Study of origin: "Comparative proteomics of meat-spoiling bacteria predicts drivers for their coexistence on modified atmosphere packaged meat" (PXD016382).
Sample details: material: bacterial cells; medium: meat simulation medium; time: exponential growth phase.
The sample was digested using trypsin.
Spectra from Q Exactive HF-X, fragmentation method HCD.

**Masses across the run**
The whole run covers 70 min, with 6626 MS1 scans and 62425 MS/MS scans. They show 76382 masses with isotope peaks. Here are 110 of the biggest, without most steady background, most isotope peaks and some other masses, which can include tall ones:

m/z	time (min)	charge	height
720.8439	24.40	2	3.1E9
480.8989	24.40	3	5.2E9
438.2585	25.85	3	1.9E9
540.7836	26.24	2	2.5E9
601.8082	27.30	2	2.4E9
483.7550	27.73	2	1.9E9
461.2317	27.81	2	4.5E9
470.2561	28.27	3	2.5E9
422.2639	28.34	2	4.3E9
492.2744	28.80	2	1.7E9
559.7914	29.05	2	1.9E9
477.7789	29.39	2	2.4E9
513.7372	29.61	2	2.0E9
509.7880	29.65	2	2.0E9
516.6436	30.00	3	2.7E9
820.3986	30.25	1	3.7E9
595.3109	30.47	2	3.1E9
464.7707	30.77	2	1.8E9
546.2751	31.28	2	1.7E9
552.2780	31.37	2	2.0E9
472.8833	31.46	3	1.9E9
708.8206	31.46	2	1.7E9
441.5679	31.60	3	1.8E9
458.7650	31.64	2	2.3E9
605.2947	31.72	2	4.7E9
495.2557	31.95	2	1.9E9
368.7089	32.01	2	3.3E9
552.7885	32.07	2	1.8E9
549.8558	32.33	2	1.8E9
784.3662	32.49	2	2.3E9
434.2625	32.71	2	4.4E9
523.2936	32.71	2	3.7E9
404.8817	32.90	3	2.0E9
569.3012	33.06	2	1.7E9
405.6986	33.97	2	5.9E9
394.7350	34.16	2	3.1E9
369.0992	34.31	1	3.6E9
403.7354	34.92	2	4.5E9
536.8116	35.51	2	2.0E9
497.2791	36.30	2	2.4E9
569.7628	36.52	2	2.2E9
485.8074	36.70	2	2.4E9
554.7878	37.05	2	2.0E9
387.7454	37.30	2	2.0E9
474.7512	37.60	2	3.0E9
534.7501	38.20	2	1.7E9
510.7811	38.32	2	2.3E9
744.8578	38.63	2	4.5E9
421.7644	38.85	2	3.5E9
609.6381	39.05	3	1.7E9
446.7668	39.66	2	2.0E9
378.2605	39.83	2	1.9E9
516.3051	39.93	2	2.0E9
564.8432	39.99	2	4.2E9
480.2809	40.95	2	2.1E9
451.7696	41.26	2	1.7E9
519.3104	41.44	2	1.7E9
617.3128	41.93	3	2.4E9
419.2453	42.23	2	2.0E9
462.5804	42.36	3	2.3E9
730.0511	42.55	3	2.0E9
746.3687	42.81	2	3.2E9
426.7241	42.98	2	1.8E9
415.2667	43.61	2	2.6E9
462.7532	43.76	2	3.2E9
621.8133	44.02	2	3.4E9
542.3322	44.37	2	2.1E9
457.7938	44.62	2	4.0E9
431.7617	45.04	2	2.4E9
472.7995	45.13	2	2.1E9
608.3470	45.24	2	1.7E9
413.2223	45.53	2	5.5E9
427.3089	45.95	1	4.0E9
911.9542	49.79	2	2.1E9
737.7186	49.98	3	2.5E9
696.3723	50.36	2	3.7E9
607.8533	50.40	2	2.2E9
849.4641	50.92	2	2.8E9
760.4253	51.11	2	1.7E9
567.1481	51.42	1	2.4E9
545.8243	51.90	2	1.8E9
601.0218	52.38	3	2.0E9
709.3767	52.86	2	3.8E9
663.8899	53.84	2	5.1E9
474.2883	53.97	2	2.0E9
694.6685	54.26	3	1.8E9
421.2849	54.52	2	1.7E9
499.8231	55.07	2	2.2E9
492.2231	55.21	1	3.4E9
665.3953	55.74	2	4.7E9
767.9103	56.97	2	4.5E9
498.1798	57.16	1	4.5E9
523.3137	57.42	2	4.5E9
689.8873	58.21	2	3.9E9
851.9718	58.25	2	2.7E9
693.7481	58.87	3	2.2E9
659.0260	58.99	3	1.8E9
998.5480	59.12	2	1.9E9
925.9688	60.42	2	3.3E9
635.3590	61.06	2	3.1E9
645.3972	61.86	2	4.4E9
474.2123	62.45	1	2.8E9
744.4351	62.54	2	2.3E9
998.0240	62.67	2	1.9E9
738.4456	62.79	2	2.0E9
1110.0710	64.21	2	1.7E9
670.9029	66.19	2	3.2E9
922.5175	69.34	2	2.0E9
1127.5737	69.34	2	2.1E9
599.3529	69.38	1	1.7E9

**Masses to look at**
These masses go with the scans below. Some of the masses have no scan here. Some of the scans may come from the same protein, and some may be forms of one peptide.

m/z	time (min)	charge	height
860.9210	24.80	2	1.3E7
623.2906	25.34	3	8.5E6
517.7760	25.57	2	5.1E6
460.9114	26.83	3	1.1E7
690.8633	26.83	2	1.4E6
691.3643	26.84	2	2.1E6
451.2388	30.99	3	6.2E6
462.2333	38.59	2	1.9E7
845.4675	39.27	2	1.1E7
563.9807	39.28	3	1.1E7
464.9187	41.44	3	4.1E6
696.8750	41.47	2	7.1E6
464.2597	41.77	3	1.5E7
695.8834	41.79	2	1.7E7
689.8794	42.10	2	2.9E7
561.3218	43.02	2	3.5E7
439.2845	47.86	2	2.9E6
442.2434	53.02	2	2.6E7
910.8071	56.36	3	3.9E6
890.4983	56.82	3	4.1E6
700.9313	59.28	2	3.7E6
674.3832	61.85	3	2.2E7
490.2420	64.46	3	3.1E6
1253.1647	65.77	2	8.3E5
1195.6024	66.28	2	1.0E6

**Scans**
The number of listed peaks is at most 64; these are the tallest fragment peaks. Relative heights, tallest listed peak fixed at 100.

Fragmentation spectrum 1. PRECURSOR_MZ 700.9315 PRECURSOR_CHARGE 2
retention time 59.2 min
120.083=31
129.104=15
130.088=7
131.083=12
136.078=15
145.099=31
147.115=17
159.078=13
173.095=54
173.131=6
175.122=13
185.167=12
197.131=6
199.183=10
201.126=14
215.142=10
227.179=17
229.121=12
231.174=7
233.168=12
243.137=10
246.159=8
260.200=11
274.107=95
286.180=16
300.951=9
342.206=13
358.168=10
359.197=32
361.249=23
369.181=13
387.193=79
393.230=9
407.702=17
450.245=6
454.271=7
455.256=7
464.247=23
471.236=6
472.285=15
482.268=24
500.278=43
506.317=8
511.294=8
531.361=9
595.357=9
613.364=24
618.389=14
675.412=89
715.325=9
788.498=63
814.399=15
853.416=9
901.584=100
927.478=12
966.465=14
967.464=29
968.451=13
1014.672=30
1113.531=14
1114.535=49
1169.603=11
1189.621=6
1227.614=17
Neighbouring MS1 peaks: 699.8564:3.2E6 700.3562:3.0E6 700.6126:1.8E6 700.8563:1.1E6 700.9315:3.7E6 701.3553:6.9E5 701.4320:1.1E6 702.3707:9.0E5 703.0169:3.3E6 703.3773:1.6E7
What each peak is:
147.115  y(1)
260.200  y(2)
361.249  y(3)
531.361  y(5)
618.389  y(6)
675.412  y(7)
788.498  y(8)
901.584  y(9)
1014.672  y(10)
159.078  b(2)
274.107  b(3)
387.193  b(4)
500.278  b(5)
613.364  b(6)
129.104  y(1)-H2O
130.088  y(1)-NH3
369.181  b(4)-H2O
482.268  b(5)-H2O
595.357  b(6)-H2O
131.083  a(2)
359.197  a(4)
472.285  a(5)
197.131  int. IT-H2O
199.183  int. LI-CO
201.126  int. DL-CO
215.142  int. IT
227.179  int. LI
229.121  int. DL
342.206  int. DLI
Top candidate: SADLILIGSGITLK
P(correct): 0.99
Protein: Type 1 glutamine amidotransferase-like domain-containing protein (RAK27_09920, A0AAW9K6H9)
Apparently also in the isolation window: RGDAAPM[Oxidation]VIIELV [z=2] - y(2) 231.174, b(5) 471.236, b(7) 715.325, b(8) 814.399, b(9) 927.478

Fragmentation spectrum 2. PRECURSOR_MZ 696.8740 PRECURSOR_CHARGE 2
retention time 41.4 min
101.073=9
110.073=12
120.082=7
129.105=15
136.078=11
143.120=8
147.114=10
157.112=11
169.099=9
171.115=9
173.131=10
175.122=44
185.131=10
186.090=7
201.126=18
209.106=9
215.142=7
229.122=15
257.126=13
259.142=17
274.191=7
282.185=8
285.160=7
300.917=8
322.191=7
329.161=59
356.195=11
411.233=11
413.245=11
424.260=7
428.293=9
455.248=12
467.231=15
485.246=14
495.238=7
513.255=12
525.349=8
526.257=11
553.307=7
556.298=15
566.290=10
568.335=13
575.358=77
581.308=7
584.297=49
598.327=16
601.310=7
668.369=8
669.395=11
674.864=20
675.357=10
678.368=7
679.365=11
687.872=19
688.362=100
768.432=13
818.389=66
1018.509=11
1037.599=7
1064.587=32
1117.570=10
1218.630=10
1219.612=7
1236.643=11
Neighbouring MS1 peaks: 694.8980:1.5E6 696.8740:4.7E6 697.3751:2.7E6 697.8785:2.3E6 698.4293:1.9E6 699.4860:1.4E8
What each peak is:
175.122  y(1)
575.358  y(5)
1064.587  y(9)
1236.643  y(11)
329.161  b(3)
818.389  b(7)
1018.509  b(9)
1117.570  b(10)
1218.630  b(11)
157.112  y(1)-H2O
259.142  y(2)-NH3
581.308  y(10)-H2O 2+
1219.612  y(11)-NH3
601.310  b(11)-NH3 2+
687.872  precursor-H2O 2+
688.362  precursor-NH3 2+
173.131  int. VT-CO
201.126  int. VT
101.073  immonium Q
120.082  immonium F
Top candidate: RGDQVFDVTVTR
P(correct): 0.99
Protein: S41 family peptidase (RAK27_17835, A0AAW9JUJ5)

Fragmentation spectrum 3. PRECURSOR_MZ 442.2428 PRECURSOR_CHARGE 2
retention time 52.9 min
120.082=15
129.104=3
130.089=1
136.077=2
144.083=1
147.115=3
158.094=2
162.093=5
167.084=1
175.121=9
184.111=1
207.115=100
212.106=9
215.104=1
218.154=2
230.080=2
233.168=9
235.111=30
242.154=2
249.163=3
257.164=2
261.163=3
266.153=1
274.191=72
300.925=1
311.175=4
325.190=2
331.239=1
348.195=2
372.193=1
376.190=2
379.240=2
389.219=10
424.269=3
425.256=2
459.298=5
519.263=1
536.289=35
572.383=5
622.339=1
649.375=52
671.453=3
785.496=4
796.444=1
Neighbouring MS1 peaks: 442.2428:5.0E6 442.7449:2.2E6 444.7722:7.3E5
What each peak is:
175.121  y(1)
274.191  y(2)
389.219  y(3)
536.289  y(4)
649.375  y(5)
325.190  y(5) 2+
796.444  y(6)
235.111  b(2)
348.195  b(3)
158.094  y(1)-NH3
257.164  y(2)-NH3
372.193  y(3)-NH3
519.263  y(4)-NH3
207.115  a(2)
215.104  int. DV
233.168  int. FI-CO
261.163  int. FI
376.190  int. IFD
120.082  immonium F
Top candidate: SFIFDVR
P(correct): 0.99
Protein: S41 family peptidase (RAK27_17835, A0AAW9JUJ5)

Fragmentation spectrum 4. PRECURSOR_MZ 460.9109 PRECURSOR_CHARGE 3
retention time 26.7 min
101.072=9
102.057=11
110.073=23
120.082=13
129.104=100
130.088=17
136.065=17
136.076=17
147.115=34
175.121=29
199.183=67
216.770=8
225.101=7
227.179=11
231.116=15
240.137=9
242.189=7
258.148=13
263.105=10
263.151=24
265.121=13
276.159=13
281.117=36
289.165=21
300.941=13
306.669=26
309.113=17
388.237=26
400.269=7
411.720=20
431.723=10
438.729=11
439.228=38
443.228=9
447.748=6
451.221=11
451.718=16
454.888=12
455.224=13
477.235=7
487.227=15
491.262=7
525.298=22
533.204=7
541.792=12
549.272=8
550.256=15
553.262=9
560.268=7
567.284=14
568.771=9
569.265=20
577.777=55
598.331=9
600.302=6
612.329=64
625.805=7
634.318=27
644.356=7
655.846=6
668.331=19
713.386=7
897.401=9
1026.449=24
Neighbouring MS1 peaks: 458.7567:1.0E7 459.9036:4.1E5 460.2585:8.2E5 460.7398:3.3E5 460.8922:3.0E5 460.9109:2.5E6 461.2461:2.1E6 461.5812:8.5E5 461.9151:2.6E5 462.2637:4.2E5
What each peak is:
147.115  y(1)
276.159  y(2)
439.228  y(3)
567.284  y(4)
668.331  y(5)
897.401  y(7)
1026.449  y(8)
577.777  y(9) 2+
634.318  y(10) 2+
227.179  b(2)
713.386  b(6)
129.104  y(1)-H2O
130.088  y(1)-NH3
258.148  y(2)-H2O
549.272  y(4)-H2O
550.256  y(4)-NH3
568.771  y(9)-H2O 2+
569.265  y(9)-NH3 2+
625.805  y(10)-NH3 2+
199.183  a(2)
101.072  immonium Q
102.057  immonium E
136.076  immonium Y
Top candidate: LIKENDTQYEK
P(correct): 0.99
Protein: S41 family peptidase (RAK27_17835, A0AAW9JUJ5)

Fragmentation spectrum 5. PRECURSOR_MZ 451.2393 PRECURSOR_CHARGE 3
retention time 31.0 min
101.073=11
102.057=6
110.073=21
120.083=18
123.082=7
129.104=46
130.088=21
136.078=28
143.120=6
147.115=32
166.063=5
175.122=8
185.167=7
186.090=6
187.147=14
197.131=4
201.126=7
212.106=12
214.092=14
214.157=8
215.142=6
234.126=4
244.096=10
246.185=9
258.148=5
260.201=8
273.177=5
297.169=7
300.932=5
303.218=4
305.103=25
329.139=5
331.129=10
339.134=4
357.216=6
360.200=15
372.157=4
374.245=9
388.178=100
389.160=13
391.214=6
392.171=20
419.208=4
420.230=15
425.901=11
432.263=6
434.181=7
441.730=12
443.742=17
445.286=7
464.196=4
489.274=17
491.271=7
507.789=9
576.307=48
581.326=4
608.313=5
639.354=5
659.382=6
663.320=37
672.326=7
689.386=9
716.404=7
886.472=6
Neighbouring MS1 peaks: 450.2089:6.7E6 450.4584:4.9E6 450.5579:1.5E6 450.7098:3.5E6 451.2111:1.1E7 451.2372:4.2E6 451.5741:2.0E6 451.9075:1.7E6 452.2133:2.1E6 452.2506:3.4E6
What each peak is:
147.115  y(1)
246.185  y(2)
374.245  y(3)
489.274  y(4)
576.307  y(5)
689.386  y(6)
420.230  b(3)
491.271  b(4)
663.320  b(6)
129.104  y(1)-H2O
130.088  y(1)-NH3
357.216  y(3)-NH3
244.096  int. AGD
331.129  int. SDQ
372.157  int. QAGD
101.073  immonium Q
136.078  immonium Y
Top candidate: KYQAGDLSDQVK
P(correct): 0.99
Protein: S41 family peptidase (RAK27_17835, A0AAW9JUJ5)

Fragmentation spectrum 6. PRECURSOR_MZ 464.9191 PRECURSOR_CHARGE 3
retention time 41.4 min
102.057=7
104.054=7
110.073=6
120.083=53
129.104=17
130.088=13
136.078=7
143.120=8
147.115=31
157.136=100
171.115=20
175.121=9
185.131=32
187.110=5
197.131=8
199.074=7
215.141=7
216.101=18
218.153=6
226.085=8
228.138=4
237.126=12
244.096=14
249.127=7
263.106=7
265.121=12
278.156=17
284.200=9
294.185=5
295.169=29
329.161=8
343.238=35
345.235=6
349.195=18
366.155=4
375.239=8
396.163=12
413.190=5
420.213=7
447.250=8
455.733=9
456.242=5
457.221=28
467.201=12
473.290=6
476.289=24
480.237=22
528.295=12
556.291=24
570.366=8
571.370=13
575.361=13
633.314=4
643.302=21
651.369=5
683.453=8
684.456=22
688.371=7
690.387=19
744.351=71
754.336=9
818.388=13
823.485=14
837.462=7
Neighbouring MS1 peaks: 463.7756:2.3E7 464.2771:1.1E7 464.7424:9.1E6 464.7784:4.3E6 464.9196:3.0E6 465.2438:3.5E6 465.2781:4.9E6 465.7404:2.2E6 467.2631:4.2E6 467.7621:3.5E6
The same neutral mass as scan 2, in a different charge state and at about the same time. Shared peaks include that scan's b(3), b(7), y(1) and y(5).
What each peak is:
175.121  y(1)
375.239  y(3)
476.289  y(4)
575.361  y(5)
690.387  y(6)
837.462  y(7)
329.161  b(3)
457.221  b(4)
556.291  b(5)
818.388  b(7)
528.295  a(5)
120.083  immonium F
Top candidate: RGDQVFDVTVTR
P(correct): 0.99
Protein: S41 family peptidase (RAK27_17835, A0AAW9JUJ5)

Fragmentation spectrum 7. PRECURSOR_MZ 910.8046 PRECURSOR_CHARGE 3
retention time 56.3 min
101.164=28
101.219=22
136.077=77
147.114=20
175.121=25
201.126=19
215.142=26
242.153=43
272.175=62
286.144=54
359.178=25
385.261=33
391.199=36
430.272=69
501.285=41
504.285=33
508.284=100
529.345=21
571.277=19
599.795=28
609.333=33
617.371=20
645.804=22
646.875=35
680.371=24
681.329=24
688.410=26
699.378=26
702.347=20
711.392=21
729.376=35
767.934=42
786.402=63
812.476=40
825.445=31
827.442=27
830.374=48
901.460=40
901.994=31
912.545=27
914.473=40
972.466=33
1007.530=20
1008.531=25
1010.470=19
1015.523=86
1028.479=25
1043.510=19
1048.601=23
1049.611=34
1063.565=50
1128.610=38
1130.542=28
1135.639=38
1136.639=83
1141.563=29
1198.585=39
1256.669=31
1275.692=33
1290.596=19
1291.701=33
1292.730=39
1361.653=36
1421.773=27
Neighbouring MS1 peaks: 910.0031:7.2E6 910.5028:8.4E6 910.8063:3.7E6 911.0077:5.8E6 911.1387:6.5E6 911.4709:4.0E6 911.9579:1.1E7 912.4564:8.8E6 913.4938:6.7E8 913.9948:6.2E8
What each peak is:
147.114  y(1)
508.284  y(4)
609.333  y(5)
680.371  y(6)
827.442  y(7)
914.473  y(8)
1015.523  y(9)
1128.610  y(10)
1256.669  y(11)
1008.531  y(18) 2+
830.374  b(7)
1028.479  b(9)
1141.563  b(10)
1198.585  b(11)
599.795  b(11) 2+
1361.653  b(12)
681.329  b(12) 2+
1010.470  b(9)-H2O
136.077  immonium Y
Top candidate: SRLDENDPTIGYIQITSFATPTYK
P(correct): 0.99
Protein: S41 family peptidase (RAK27_17835, A0AAW9JUJ5)
Apparently also in the isolation window: GIDIEGVSHVINAEIPR [z=2] - y(1) 175.121, y(2) 272.175, b(3) 286.144, y(3) 385.261, y(7) 812.476, b(10) 1007.530, y(9) 1048.601, y(10) 1135.639

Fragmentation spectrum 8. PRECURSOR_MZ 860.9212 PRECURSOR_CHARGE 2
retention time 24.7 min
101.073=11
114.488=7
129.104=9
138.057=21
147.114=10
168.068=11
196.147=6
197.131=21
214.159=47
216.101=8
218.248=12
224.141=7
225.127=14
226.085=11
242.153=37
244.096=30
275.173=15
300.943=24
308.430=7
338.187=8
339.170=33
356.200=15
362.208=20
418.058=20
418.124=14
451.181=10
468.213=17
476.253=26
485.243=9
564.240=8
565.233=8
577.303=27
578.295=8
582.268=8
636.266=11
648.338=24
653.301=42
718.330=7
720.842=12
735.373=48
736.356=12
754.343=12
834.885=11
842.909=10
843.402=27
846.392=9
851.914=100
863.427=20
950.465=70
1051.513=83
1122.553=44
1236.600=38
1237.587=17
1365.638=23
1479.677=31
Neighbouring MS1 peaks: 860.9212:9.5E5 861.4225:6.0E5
What each peak is:
147.114  y(1)
275.173  y(3)
362.208  y(4)
476.253  y(5)
577.303  y(6)
648.338  y(7)
735.373  y(8)
863.427  y(9)
950.465  y(10)
1051.513  y(11)
1122.553  y(12)
1236.600  y(13)
1365.638  y(14)
1479.677  y(15)
242.153  b(2)
356.200  b(3)
485.243  b(4)
129.104  y(1)-H2O
224.141  b(2)-H2O
225.127  b(2)-NH3
338.187  b(3)-H2O
339.170  b(3)-NH3
468.213  b(4)-NH3
653.301  b(6)-NH3
754.343  b(7)-NH3
101.073  a(1)
214.159  a(2)
851.914  precursor-H2O 2+
216.101  int. SQ
226.085  int. NE-H2O
244.096  int. NE
Top candidate: QLNENATSQSATNSGAK
P(correct): 0.99
Protein: S41 family peptidase (RAK27_17835, A0AAW9JUJ5)

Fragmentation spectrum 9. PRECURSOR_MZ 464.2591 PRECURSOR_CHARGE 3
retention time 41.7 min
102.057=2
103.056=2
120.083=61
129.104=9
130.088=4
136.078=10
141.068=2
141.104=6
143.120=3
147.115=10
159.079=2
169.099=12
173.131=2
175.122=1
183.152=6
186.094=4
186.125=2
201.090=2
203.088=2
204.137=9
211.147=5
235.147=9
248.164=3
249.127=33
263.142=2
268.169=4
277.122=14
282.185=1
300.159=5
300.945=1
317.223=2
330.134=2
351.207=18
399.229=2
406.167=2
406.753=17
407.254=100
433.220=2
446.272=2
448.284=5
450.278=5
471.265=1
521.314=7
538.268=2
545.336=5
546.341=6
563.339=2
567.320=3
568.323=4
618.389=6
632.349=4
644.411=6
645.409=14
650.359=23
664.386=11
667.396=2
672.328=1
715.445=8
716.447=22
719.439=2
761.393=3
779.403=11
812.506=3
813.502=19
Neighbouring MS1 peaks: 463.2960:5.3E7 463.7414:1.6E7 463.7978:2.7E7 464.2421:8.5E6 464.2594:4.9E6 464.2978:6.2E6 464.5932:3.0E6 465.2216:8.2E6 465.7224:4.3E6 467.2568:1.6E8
What each peak is:
147.115  y(1)
248.164  y(2)
448.284  y(4)
618.389  y(6)
719.439  y(7)
545.336  y(10) 2+
672.328  b(6)
129.104  y(1)-H2O
130.088  y(1)-NH3
159.079  a(2)
102.057  immonium E
Top candidate: ADDKELTGLSLTK
P(correct): 0.90
Protein: S41 family peptidase (RAK27_17835, A0AAW9JUJ5)
Apparently also in the isolation window: FEEAVFGK [z=2] - y(2) 204.137, b(2) 277.122, y(3) 351.207, b(3) 406.167, y(4) 450.278, y(5) 521.314, y(6) 650.359, y(7) 779.403

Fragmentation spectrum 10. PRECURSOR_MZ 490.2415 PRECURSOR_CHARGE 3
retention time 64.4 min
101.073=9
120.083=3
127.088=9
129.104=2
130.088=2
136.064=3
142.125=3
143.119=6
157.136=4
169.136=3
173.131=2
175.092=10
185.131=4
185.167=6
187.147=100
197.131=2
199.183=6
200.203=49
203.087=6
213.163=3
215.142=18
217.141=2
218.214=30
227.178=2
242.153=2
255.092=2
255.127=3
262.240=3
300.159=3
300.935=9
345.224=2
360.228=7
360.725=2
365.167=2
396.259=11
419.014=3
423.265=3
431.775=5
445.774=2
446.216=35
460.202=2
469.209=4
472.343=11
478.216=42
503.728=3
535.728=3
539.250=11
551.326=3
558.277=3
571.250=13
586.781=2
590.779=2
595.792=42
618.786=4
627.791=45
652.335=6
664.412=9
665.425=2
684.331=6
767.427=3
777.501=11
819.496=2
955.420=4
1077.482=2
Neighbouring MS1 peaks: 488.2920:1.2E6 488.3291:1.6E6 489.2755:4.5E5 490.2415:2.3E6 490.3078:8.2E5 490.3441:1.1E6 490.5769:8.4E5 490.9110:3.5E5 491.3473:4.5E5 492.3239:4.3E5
What each peak is: nothing assigned
Top candidate: none found

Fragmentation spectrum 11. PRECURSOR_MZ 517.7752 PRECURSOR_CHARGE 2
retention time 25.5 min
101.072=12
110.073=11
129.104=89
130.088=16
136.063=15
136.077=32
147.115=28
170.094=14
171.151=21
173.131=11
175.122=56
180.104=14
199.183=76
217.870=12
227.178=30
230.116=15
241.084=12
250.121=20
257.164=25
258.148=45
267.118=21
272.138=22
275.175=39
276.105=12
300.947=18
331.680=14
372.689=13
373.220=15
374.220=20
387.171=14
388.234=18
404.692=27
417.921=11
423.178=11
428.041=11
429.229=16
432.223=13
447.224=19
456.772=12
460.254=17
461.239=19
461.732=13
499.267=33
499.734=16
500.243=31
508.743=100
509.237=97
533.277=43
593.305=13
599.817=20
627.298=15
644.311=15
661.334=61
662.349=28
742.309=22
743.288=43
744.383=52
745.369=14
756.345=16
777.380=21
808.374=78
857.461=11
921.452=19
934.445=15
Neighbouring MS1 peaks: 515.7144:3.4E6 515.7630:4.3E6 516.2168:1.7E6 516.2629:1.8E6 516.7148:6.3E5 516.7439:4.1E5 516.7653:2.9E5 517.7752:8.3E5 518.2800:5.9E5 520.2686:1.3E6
What each peak is:
175.122  y(1)
432.223  y(3)
533.277  y(4)
661.334  y(5)
808.374  y(6)
404.692  y(6) 2+
921.452  y(7)
461.239  y(7) 2+
227.178  b(2)
374.220  b(3)
644.311  y(5)-NH3
372.689  y(6)-CH4SO 2+
857.461  y(7)-CH4SO
199.183  a(2)
101.072  immonium Q
Top candidate: ILM[Oxidation]QTQER
P(correct): 0.99
Protein: S41 family peptidase (RAK27_17835, A0AAW9JUJ5)

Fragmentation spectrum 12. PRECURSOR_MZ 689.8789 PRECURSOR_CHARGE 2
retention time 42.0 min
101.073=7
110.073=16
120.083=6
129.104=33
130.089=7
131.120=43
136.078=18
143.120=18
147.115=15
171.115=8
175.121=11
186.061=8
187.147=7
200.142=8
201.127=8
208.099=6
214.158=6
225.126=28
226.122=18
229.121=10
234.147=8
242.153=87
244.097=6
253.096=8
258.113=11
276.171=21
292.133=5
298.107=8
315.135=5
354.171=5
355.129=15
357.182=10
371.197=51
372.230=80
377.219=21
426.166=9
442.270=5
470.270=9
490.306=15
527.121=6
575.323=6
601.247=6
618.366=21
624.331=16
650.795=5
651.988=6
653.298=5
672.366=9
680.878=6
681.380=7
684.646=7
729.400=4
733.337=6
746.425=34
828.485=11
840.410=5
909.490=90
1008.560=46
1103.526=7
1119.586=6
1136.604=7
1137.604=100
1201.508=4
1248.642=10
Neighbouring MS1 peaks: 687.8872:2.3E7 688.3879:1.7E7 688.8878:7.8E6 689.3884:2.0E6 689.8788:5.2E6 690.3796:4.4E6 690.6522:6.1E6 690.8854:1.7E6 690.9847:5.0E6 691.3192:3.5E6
What each peak is:
175.121  y(1)
276.171  y(2)
377.219  y(3)
490.306  y(4)
618.366  y(5)
746.425  y(6)
909.490  y(7)
1008.560  y(8)
1137.604  y(9)
242.153  b(2)
371.197  b(3)
470.270  b(4)
729.400  y(6)-NH3
1119.586  y(9)-H2O
1248.642  y(10)-NH3
624.331  y(10)-H2O 2+
225.126  b(2)-NH3
354.171  b(3)-NH3
214.158  a(2)
442.270  a(4)
680.878  precursor-H2O 2+
201.127  int. EV-CO
229.121  int. EV
258.113  int. QE
292.133  int. YQ
357.182  int. QEV
101.073  immonium Q
136.078  immonium Y
681.380  precursor-H2O 2+ M+1
Top candidate: LQEVYQQLTTR
P(correct): 0.99
Protein: S41 family peptidase (RAK27_17835, A0AAW9JUJ5)

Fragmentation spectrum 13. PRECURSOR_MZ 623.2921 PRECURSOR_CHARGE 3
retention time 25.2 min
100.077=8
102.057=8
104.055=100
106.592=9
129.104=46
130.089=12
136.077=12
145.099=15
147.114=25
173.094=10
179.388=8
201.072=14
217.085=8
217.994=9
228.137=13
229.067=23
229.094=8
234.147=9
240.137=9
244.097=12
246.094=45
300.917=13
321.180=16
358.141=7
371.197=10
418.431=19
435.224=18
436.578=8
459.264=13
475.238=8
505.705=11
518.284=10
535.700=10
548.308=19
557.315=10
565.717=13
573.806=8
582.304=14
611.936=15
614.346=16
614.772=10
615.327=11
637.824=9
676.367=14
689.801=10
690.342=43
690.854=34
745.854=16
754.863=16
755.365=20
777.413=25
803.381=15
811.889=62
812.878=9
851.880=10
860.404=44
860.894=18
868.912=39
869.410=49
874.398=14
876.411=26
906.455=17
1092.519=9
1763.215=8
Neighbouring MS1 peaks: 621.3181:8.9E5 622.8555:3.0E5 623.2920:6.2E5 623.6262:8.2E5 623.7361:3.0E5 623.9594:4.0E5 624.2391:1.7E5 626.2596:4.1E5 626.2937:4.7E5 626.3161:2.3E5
What each peak is:
147.114  y(1)
234.147  y(2)
321.180  y(3)
435.224  y(4)
548.308  y(5)
676.367  y(6)
777.413  y(7)
906.455  y(8)
582.304  y(10) 2+
690.342  y(12) 2+
754.863  y(13) 2+
811.889  y(14) 2+
868.912  y(15) 2+
246.094  b(2)
129.104  y(1)-H2O
130.089  y(1)-NH3
637.824  y(11)-H2O 2+
745.854  y(13)-H2O 2+
803.381  y(14)-NH3 2+
860.404  y(15)-NH3 2+
229.067  b(2)-NH3
217.085  int. ES
228.137  int. LN
229.094  int. NN
244.097  int. NE
358.141  int. NNE
102.057  immonium E
104.055  immonium M
755.365  y(13) 2+ M+1
869.410  y(15) 2+ M+1
Top candidate: MNNESEEKETQLNSSK
P(correct): 0.99
Protein: S41 family peptidase (RAK27_17835, A0AAW9JUJ5)

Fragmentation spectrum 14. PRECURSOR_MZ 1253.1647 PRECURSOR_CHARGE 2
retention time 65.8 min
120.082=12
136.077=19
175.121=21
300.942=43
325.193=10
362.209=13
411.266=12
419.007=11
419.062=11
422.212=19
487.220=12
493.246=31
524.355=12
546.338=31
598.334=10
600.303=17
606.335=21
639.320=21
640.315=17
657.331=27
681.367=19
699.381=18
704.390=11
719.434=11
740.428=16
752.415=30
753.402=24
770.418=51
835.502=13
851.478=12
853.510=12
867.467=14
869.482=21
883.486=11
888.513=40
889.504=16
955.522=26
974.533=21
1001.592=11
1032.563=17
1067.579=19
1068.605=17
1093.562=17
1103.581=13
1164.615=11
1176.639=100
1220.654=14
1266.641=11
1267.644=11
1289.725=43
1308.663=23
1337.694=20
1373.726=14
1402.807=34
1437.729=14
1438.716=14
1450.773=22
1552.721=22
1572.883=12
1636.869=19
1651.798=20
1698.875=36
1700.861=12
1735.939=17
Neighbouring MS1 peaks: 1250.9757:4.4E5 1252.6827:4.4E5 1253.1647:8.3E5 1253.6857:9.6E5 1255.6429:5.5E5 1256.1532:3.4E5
What each peak is:
422.212  y(4)
493.246  y(5)
606.335  y(6)
1093.562  y(11)
1164.615  y(12)
1308.663  y(14)
1437.729  y(15)
1552.721  y(16)
1651.798  y(17)
740.428  b(7)
853.510  b(8)
835.502  b(8)-H2O
1220.654  precursor-CH4SO 2+
Top candidate: VTEPVTLLVDEGSASASEILAGAM[Oxidation]K with an M+1 precursor
P(correct): 0.90
Protein: S41 family peptidase (RAK27_17835, A0AAW9JUJ5)

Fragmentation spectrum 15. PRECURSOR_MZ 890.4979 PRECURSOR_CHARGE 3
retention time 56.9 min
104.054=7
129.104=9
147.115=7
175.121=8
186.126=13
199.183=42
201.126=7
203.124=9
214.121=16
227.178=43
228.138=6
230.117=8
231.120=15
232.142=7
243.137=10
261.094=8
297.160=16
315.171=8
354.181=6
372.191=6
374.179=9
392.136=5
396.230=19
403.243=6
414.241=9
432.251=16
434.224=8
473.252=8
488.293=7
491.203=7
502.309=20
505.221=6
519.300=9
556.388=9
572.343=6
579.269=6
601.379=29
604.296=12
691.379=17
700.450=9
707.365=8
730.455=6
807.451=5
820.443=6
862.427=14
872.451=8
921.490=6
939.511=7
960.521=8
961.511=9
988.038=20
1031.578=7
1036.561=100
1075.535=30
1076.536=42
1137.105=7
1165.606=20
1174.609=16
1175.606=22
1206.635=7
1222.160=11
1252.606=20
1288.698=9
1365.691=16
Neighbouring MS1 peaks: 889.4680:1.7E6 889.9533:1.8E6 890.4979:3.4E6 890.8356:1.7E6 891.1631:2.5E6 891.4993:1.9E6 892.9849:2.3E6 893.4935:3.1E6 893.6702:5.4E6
What each peak is:
147.115  y(1)
432.251  y(4)
730.455  y(7)
1031.578  y(10)
939.511  y(18) 2+
988.038  y(19) 2+
1036.561  y(20) 2+
1137.105  y(23) 2+
1165.606  y(24) 2+
1222.160  y(25) 2+
227.178  b(2)
129.104  y(1)-H2O
414.241  y(4)-H2O
1174.609  b(13)-H2O
199.183  a(2)
228.138  int. LGG
1175.606  b(13)-H2O M+1
Top candidate: IILGGGSPPPSSEIVAYATEGLKPTSK
P(correct): 0.90
Protein: Type 1 glutamine amidotransferase-like domain-containing protein (RAK27_09920, A0AAW9K6H9)

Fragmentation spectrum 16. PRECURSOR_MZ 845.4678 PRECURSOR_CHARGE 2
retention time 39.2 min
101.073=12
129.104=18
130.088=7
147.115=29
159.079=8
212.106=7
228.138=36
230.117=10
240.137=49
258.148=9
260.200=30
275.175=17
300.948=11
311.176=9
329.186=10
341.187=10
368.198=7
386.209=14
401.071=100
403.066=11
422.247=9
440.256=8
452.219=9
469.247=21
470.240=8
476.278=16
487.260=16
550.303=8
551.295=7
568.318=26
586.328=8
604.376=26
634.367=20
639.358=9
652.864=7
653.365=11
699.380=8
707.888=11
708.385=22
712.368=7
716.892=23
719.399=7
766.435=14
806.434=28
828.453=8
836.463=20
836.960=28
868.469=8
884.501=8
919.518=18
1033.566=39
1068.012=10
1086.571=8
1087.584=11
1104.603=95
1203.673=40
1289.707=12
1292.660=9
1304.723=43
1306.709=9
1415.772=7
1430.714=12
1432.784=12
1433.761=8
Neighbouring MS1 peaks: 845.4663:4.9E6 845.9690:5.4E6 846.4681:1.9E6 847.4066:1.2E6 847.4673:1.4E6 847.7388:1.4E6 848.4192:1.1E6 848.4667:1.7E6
What each peak is:
147.115  y(1)
260.200  y(2)
476.278  y(4)
604.376  y(5)
719.399  y(6)
806.434  y(7)
919.518  y(8)
1033.566  y(9)
1104.603  y(10)
1203.673  y(11)
1304.723  y(12)
652.864  y(12) 2+
1432.784  y(13)
716.892  y(13) 2+
766.435  y(14) 2+
159.079  b(2)
258.148  b(3)
386.209  b(4)
487.260  b(5)
586.328  b(6)
884.501  b(9)
1086.571  b(11)
1430.714  b(14)
129.104  y(1)-H2O
130.088  y(1)-NH3
1087.584  y(10)-NH3
1415.772  y(13)-NH3
707.888  y(13)-H2O 2+
708.385  y(13)-NH3 2+
240.137  b(3)-H2O
368.198  b(4)-H2O
469.247  b(5)-H2O
568.318  b(6)-H2O
639.358  b(7)-H2O
836.463  precursor-H2O 2+
836.960  precursor-NH3 2+
212.106  int. QT-H2O
228.138  int. VQ
230.117  int. QT
311.176  int. TVQ-H2O
329.186  int. TVQ
101.073  immonium Q
653.365  y(12) 2+ M+1
Top candidate: GTVQTVANLSDKSELK
P(correct): 0.99
Protein: S41 family peptidase (RAK27_17835, A0AAW9JUJ5)

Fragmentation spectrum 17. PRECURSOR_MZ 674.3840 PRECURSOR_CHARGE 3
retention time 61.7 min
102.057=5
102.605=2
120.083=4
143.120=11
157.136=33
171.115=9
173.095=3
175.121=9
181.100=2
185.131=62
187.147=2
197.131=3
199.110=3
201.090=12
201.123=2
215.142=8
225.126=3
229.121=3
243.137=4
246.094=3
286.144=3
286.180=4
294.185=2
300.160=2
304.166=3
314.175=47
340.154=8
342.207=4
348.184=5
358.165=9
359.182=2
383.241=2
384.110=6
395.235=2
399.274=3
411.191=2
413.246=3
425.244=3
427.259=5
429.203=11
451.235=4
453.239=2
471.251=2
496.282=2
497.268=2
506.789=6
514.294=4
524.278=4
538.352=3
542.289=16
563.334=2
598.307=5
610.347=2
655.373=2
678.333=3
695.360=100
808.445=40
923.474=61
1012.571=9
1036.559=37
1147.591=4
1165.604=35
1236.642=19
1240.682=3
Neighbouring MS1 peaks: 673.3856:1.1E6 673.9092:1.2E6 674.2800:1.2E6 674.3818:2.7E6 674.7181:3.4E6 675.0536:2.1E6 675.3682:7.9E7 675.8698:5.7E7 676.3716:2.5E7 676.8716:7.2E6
What each peak is:
175.121  y(1)
538.352  y(4)
1012.571  y(8)
506.789  y(8) 2+
563.334  y(9) 2+
1240.682  y(10)
171.115  b(2)
300.160  b(3)
143.120  a(2)
102.057  immonium E
Top candidate: GLEPTIAVDLPDYVHLLR
P(correct): 0.90
Protein: S41 family peptidase (RAK27_17835, A0AAW9JUJ5)
Apparently also in the isolation window: IAELDLPFFER [z=2] - b(2) 185.131, y(2) 304.166, b(3) 314.175, b(4) 427.259, y(3) 451.235, b(5) 542.289, y(4) 598.307, b(6) 655.373, y(5) 695.360, y(6) 808.445, y(7) 923.474, y(8) 1036.559, y(9) 1165.604, y(10) 1236.642

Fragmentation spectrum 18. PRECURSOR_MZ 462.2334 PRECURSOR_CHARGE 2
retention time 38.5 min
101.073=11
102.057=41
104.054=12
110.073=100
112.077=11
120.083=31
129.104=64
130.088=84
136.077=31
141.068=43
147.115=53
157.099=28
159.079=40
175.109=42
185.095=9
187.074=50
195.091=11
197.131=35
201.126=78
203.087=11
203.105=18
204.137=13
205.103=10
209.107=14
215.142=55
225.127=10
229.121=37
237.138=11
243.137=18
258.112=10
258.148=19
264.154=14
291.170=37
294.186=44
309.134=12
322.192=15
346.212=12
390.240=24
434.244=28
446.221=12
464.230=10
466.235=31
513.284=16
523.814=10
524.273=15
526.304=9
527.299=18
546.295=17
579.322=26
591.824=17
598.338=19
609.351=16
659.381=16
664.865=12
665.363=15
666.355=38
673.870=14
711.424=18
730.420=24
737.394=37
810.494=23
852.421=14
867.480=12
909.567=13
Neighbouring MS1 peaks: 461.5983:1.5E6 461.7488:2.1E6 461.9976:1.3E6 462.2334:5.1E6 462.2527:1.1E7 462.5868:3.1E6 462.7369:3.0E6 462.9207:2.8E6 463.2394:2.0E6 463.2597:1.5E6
What each peak is:
147.115  y(1)
294.186  y(2)
466.235  y(4)
579.322  y(5)
666.355  y(6)
737.394  y(7)
852.421  y(8)
187.074  b(2)
258.112  b(3)
129.104  y(1)-H2O
130.088  y(1)-NH3
159.079  a(2)
258.148  int. SLG
120.083  immonium F
Top candidate: ADASLGDFK
P(correct): 0.99
Protein: S41 family peptidase (RAK27_17835, A0AAW9JUJ5)
Apparently also in the isolation window: TTMALHAIAEAQK [z=3] - b(2) 203.105, y(3) 346.212, y(5) 546.295, y(6) 659.381, y(7) 730.420, y(8) 867.480

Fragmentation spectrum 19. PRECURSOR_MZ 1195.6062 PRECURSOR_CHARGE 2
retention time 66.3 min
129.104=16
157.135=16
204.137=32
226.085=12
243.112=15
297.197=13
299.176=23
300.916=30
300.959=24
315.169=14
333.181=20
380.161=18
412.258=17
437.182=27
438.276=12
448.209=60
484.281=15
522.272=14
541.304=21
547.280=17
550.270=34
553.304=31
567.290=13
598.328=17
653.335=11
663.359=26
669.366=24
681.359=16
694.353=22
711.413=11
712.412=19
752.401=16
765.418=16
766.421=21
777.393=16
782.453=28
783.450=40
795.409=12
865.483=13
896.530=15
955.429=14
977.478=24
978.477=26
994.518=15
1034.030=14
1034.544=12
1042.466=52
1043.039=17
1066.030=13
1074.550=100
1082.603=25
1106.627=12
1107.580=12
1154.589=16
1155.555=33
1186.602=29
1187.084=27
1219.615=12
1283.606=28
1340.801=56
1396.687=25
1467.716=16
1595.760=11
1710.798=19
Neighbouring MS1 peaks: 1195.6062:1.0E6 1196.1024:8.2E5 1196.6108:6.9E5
What each peak is:
204.137  y(2)
333.181  y(3)
448.209  y(4)
547.280  y(5)
694.353  y(6)
955.429  y(8)
1042.466  y(9)
1155.555  y(10)
1283.606  y(11)
1396.687  y(12)
1467.716  y(13)
1710.798  y(15)
1074.550  y(20) 2+
243.112  b(2)
567.290  b(6)
795.409  b(8)
994.518  b(10)
1107.580  b(11)
129.104  y(1)-H2O
315.169  y(3)-H2O
1219.615  y(11)-CH4SO
1066.030  y(20)-NH3 2+
226.085  b(2)-NH3
380.161  b(4)-NH3
437.182  b(5)-NH3
550.270  b(6)-NH3
663.359  b(7)-NH3
777.393  b(8)-H2O
977.478  b(10)-NH3
1186.602  precursor-H2O 2+
1187.084  precursor-NH3 2+
438.276  int. PGGLL
553.304  int. PGGLLD
978.477  b(10)-NH3 M+1
Top candidate: QNPGGLLDQALQLSNM[Oxidation]FVDEGK
P(correct): 0.99
Protein: S41 family peptidase (RAK27_17835, A0AAW9JUJ5)

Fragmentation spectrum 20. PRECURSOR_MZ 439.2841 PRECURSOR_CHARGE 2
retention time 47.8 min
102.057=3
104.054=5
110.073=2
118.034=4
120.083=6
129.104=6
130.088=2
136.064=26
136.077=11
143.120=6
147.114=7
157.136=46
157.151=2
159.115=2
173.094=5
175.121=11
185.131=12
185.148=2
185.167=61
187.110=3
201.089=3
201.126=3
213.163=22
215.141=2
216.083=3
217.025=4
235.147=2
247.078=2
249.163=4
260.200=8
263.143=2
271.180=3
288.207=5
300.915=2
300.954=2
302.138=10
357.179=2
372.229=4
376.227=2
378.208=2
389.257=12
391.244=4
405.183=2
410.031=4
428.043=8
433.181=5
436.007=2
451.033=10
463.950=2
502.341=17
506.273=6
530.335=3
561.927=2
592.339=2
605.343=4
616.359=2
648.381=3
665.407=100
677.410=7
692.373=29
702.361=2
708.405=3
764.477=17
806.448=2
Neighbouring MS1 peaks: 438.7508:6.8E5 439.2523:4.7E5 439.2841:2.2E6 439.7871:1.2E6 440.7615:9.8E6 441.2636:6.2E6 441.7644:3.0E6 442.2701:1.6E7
What each peak is:
175.121  y(1)
288.207  y(2)
389.257  y(3)
502.341  y(4)
665.407  y(5)
764.477  y(6)
213.163  b(2)
376.227  b(3)
271.180  y(2)-NH3
372.229  y(3)-NH3
648.381  y(5)-NH3
185.167  a(2)
215.141  int. LT
235.147  int. VY-CO
263.143  int. VY
378.208  int. YLT
136.077  immonium Y
Top candidate: IVYLTIR
P(correct): 0.99
Protein: Type 1 glutamine amidotransferase-like domain-containing protein (RAK27_09920, A0AAW9K6H9)

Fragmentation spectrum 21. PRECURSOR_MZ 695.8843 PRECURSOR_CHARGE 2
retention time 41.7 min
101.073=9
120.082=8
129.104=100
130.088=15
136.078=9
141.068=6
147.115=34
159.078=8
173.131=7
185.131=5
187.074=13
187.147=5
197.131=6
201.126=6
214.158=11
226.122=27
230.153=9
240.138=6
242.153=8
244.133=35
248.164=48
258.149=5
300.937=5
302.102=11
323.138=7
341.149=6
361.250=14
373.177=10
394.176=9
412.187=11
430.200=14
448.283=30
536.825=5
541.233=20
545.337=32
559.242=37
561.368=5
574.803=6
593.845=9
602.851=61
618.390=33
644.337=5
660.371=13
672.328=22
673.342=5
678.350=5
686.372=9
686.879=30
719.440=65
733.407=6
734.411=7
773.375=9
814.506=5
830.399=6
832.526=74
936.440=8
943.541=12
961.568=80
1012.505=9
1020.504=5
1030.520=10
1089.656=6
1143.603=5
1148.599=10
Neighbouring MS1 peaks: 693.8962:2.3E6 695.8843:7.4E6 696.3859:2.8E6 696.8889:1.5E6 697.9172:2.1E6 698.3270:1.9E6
Same neutral mass as scan 9, in a different charge state and at about the same time. The peaks in common include scan 9's b(6), y(1), y(2), y(4), y(6), y(7) and y(10) 2+.
What each peak is:
147.115  y(1)
248.164  y(2)
361.250  y(3)
448.283  y(4)
561.368  y(5)
618.390  y(6)
719.440  y(7)
832.526  y(8)
961.568  y(9)
545.337  y(10) 2+
602.851  y(11) 2+
660.371  y(12) 2+
187.074  b(2)
302.102  b(3)
430.200  b(4)
559.242  b(5)
672.328  b(6)
773.375  b(7)
830.399  b(8)
1030.520  b(10)
1143.603  b(11)
129.104  y(1)-H2O
130.088  y(1)-NH3
230.153  y(2)-H2O
536.825  y(10)-NH3 2+
593.845  y(11)-H2O 2+
412.187  b(4)-H2O
541.233  b(5)-H2O
1012.505  b(10)-H2O
159.078  a(2)
644.337  a(6)
686.879  precursor-H2O 2+
173.131  int. LS-CO
201.126  int. LS
240.138  int. KE-H2O
244.133  int. DK
258.149  int. KE
373.177  int. DKE
Top candidate: ADDKELTGLSLTK
P(correct): 0.99
Protein: S41 family peptidase (RAK27_17835, A0AAW9JUJ5)

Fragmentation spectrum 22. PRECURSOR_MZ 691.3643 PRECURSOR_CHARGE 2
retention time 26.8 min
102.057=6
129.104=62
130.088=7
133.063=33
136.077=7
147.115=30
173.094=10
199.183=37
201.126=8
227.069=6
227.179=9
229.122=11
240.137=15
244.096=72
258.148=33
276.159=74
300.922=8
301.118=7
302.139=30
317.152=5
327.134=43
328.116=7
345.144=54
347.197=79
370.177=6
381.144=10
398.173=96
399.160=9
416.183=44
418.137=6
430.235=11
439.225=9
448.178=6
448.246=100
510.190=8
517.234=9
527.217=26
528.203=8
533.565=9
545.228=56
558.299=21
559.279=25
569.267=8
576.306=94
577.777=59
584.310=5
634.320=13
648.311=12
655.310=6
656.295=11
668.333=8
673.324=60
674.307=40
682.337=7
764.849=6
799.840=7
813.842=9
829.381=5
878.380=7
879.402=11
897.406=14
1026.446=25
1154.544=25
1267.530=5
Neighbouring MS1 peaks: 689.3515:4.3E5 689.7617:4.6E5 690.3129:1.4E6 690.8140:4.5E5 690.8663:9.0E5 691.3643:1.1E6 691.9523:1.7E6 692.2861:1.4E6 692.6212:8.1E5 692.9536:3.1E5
What each peak is:
147.115  y(1)
276.159  y(2)
439.225  y(3)
668.333  y(5)
897.406  y(7)
1026.446  y(8)
1154.544  y(9)
577.777  y(9) 2+
634.320  y(10) 2+
227.179  b(2)
129.104  y(1)-H2O
130.088  y(1)-NH3
258.148  y(2)-H2O
879.402  y(7)-H2O
569.267  y(9)-NH3 2+
199.183  a(2)
327.134  int. DTQ-H2O
345.144  int. DTQ
102.057  immonium E
136.077  immonium Y
Top candidate: LIKENDTQYEK with an M+1 precursor
P(correct): 0.99
Protein: S41 family peptidase (RAK27_17835, A0AAW9JUJ5)

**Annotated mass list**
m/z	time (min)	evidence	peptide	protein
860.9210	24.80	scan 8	QLNENATSQSATNSGAK	S41 family peptidase (A0AAW9JUJ5)
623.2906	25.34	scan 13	MNNESEEKETQLNSSK	S41 family peptidase (A0AAW9JUJ5)
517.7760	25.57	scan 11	ILM[Oxidation]QTQER	S41 family peptidase (A0AAW9JUJ5)
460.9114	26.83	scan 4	LIKENDTQYEK	S41 family peptidase (A0AAW9JUJ5)
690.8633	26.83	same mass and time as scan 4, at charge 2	LIKENDTQYEK	S41 family peptidase (A0AAW9JUJ5)
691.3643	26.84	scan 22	LIKENDTQYEK with an M+1 precursor	S41 family peptidase (A0AAW9JUJ5)
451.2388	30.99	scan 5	KYQAGDLSDQVK	S41 family peptidase (A0AAW9JUJ5)
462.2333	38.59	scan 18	ADASLGDFK	S41 family peptidase (A0AAW9JUJ5)
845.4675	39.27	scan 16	GTVQTVANLSDKSELK	S41 family peptidase (A0AAW9JUJ5)
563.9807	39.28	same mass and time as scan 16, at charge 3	GTVQTVANLSDKSELK	S41 family peptidase (A0AAW9JUJ5)
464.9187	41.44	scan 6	RGDQVFDVTVTR	S41 family peptidase (A0AAW9JUJ5)
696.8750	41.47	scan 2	RGDQVFDVTVTR	S41 family peptidase (A0AAW9JUJ5)
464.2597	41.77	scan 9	ADDKELTGLSLTK	S41 family peptidase (A0AAW9JUJ5)
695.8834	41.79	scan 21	ADDKELTGLSLTK	S41 family peptidase (A0AAW9JUJ5)
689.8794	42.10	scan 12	LQEVYQQLTTR	S41 family peptidase (A0AAW9JUJ5)
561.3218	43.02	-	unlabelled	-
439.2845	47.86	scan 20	IVYLTIR	Type 1 glutamine amidotransferase-like domain-containing protein (A0AAW9K6H9)
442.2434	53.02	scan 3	SFIFDVR	S41 family peptidase (A0AAW9JUJ5)
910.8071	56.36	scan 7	SRLDENDPTIGYIQITSFATPTYK	S41 family peptidase (A0AAW9JUJ5)
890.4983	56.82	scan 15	IILGGGSPPPSSEIVAYATEGLKPTSK	Type 1 glutamine amidotransferase-like domain-containing protein (A0AAW9K6H9)
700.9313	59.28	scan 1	SADLILIGSGITLK	Type 1 glutamine amidotransferase-like domain-containing protein (A0AAW9K6H9)
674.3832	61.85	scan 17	GLEPTIAVDLPDYVHLLR	S41 family peptidase (A0AAW9JUJ5)
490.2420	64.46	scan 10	unlabelled	-
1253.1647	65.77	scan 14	VTEPVTLLVDEGSASASEILAGAM[Oxidation]K with an M+1 precursor	S41 family peptidase (A0AAW9JUJ5)
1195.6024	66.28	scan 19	QNPGGLLDQALQLSNM[Oxidation]FVDEGK	S41 family peptidase (A0AAW9JUJ5)

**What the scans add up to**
- Scans 1, 15 and 20: 3 peptides of Type 1 glutamine amidotransferase-like domain-containing protein (RAK27_09920, A0AAW9K6H9). These scans cover residues 8-41 and 83-96 of its 219 residues.
- Scans 2, 3, 4, 5, 6, 7, 8, 9, 11, 12, 13, 14, 16, 17, 18, 19, 21 and 22: 15 peptides of S41 family peptidase (RAK27_17835, A0AAW9JUJ5). These scans cover residues 1-16, 47-63, 71-81, 166-178, 197-208, 218-241, 257-293, 302-335, 351-366, 384-401, 407-418 and 476-486 of its 494 residues.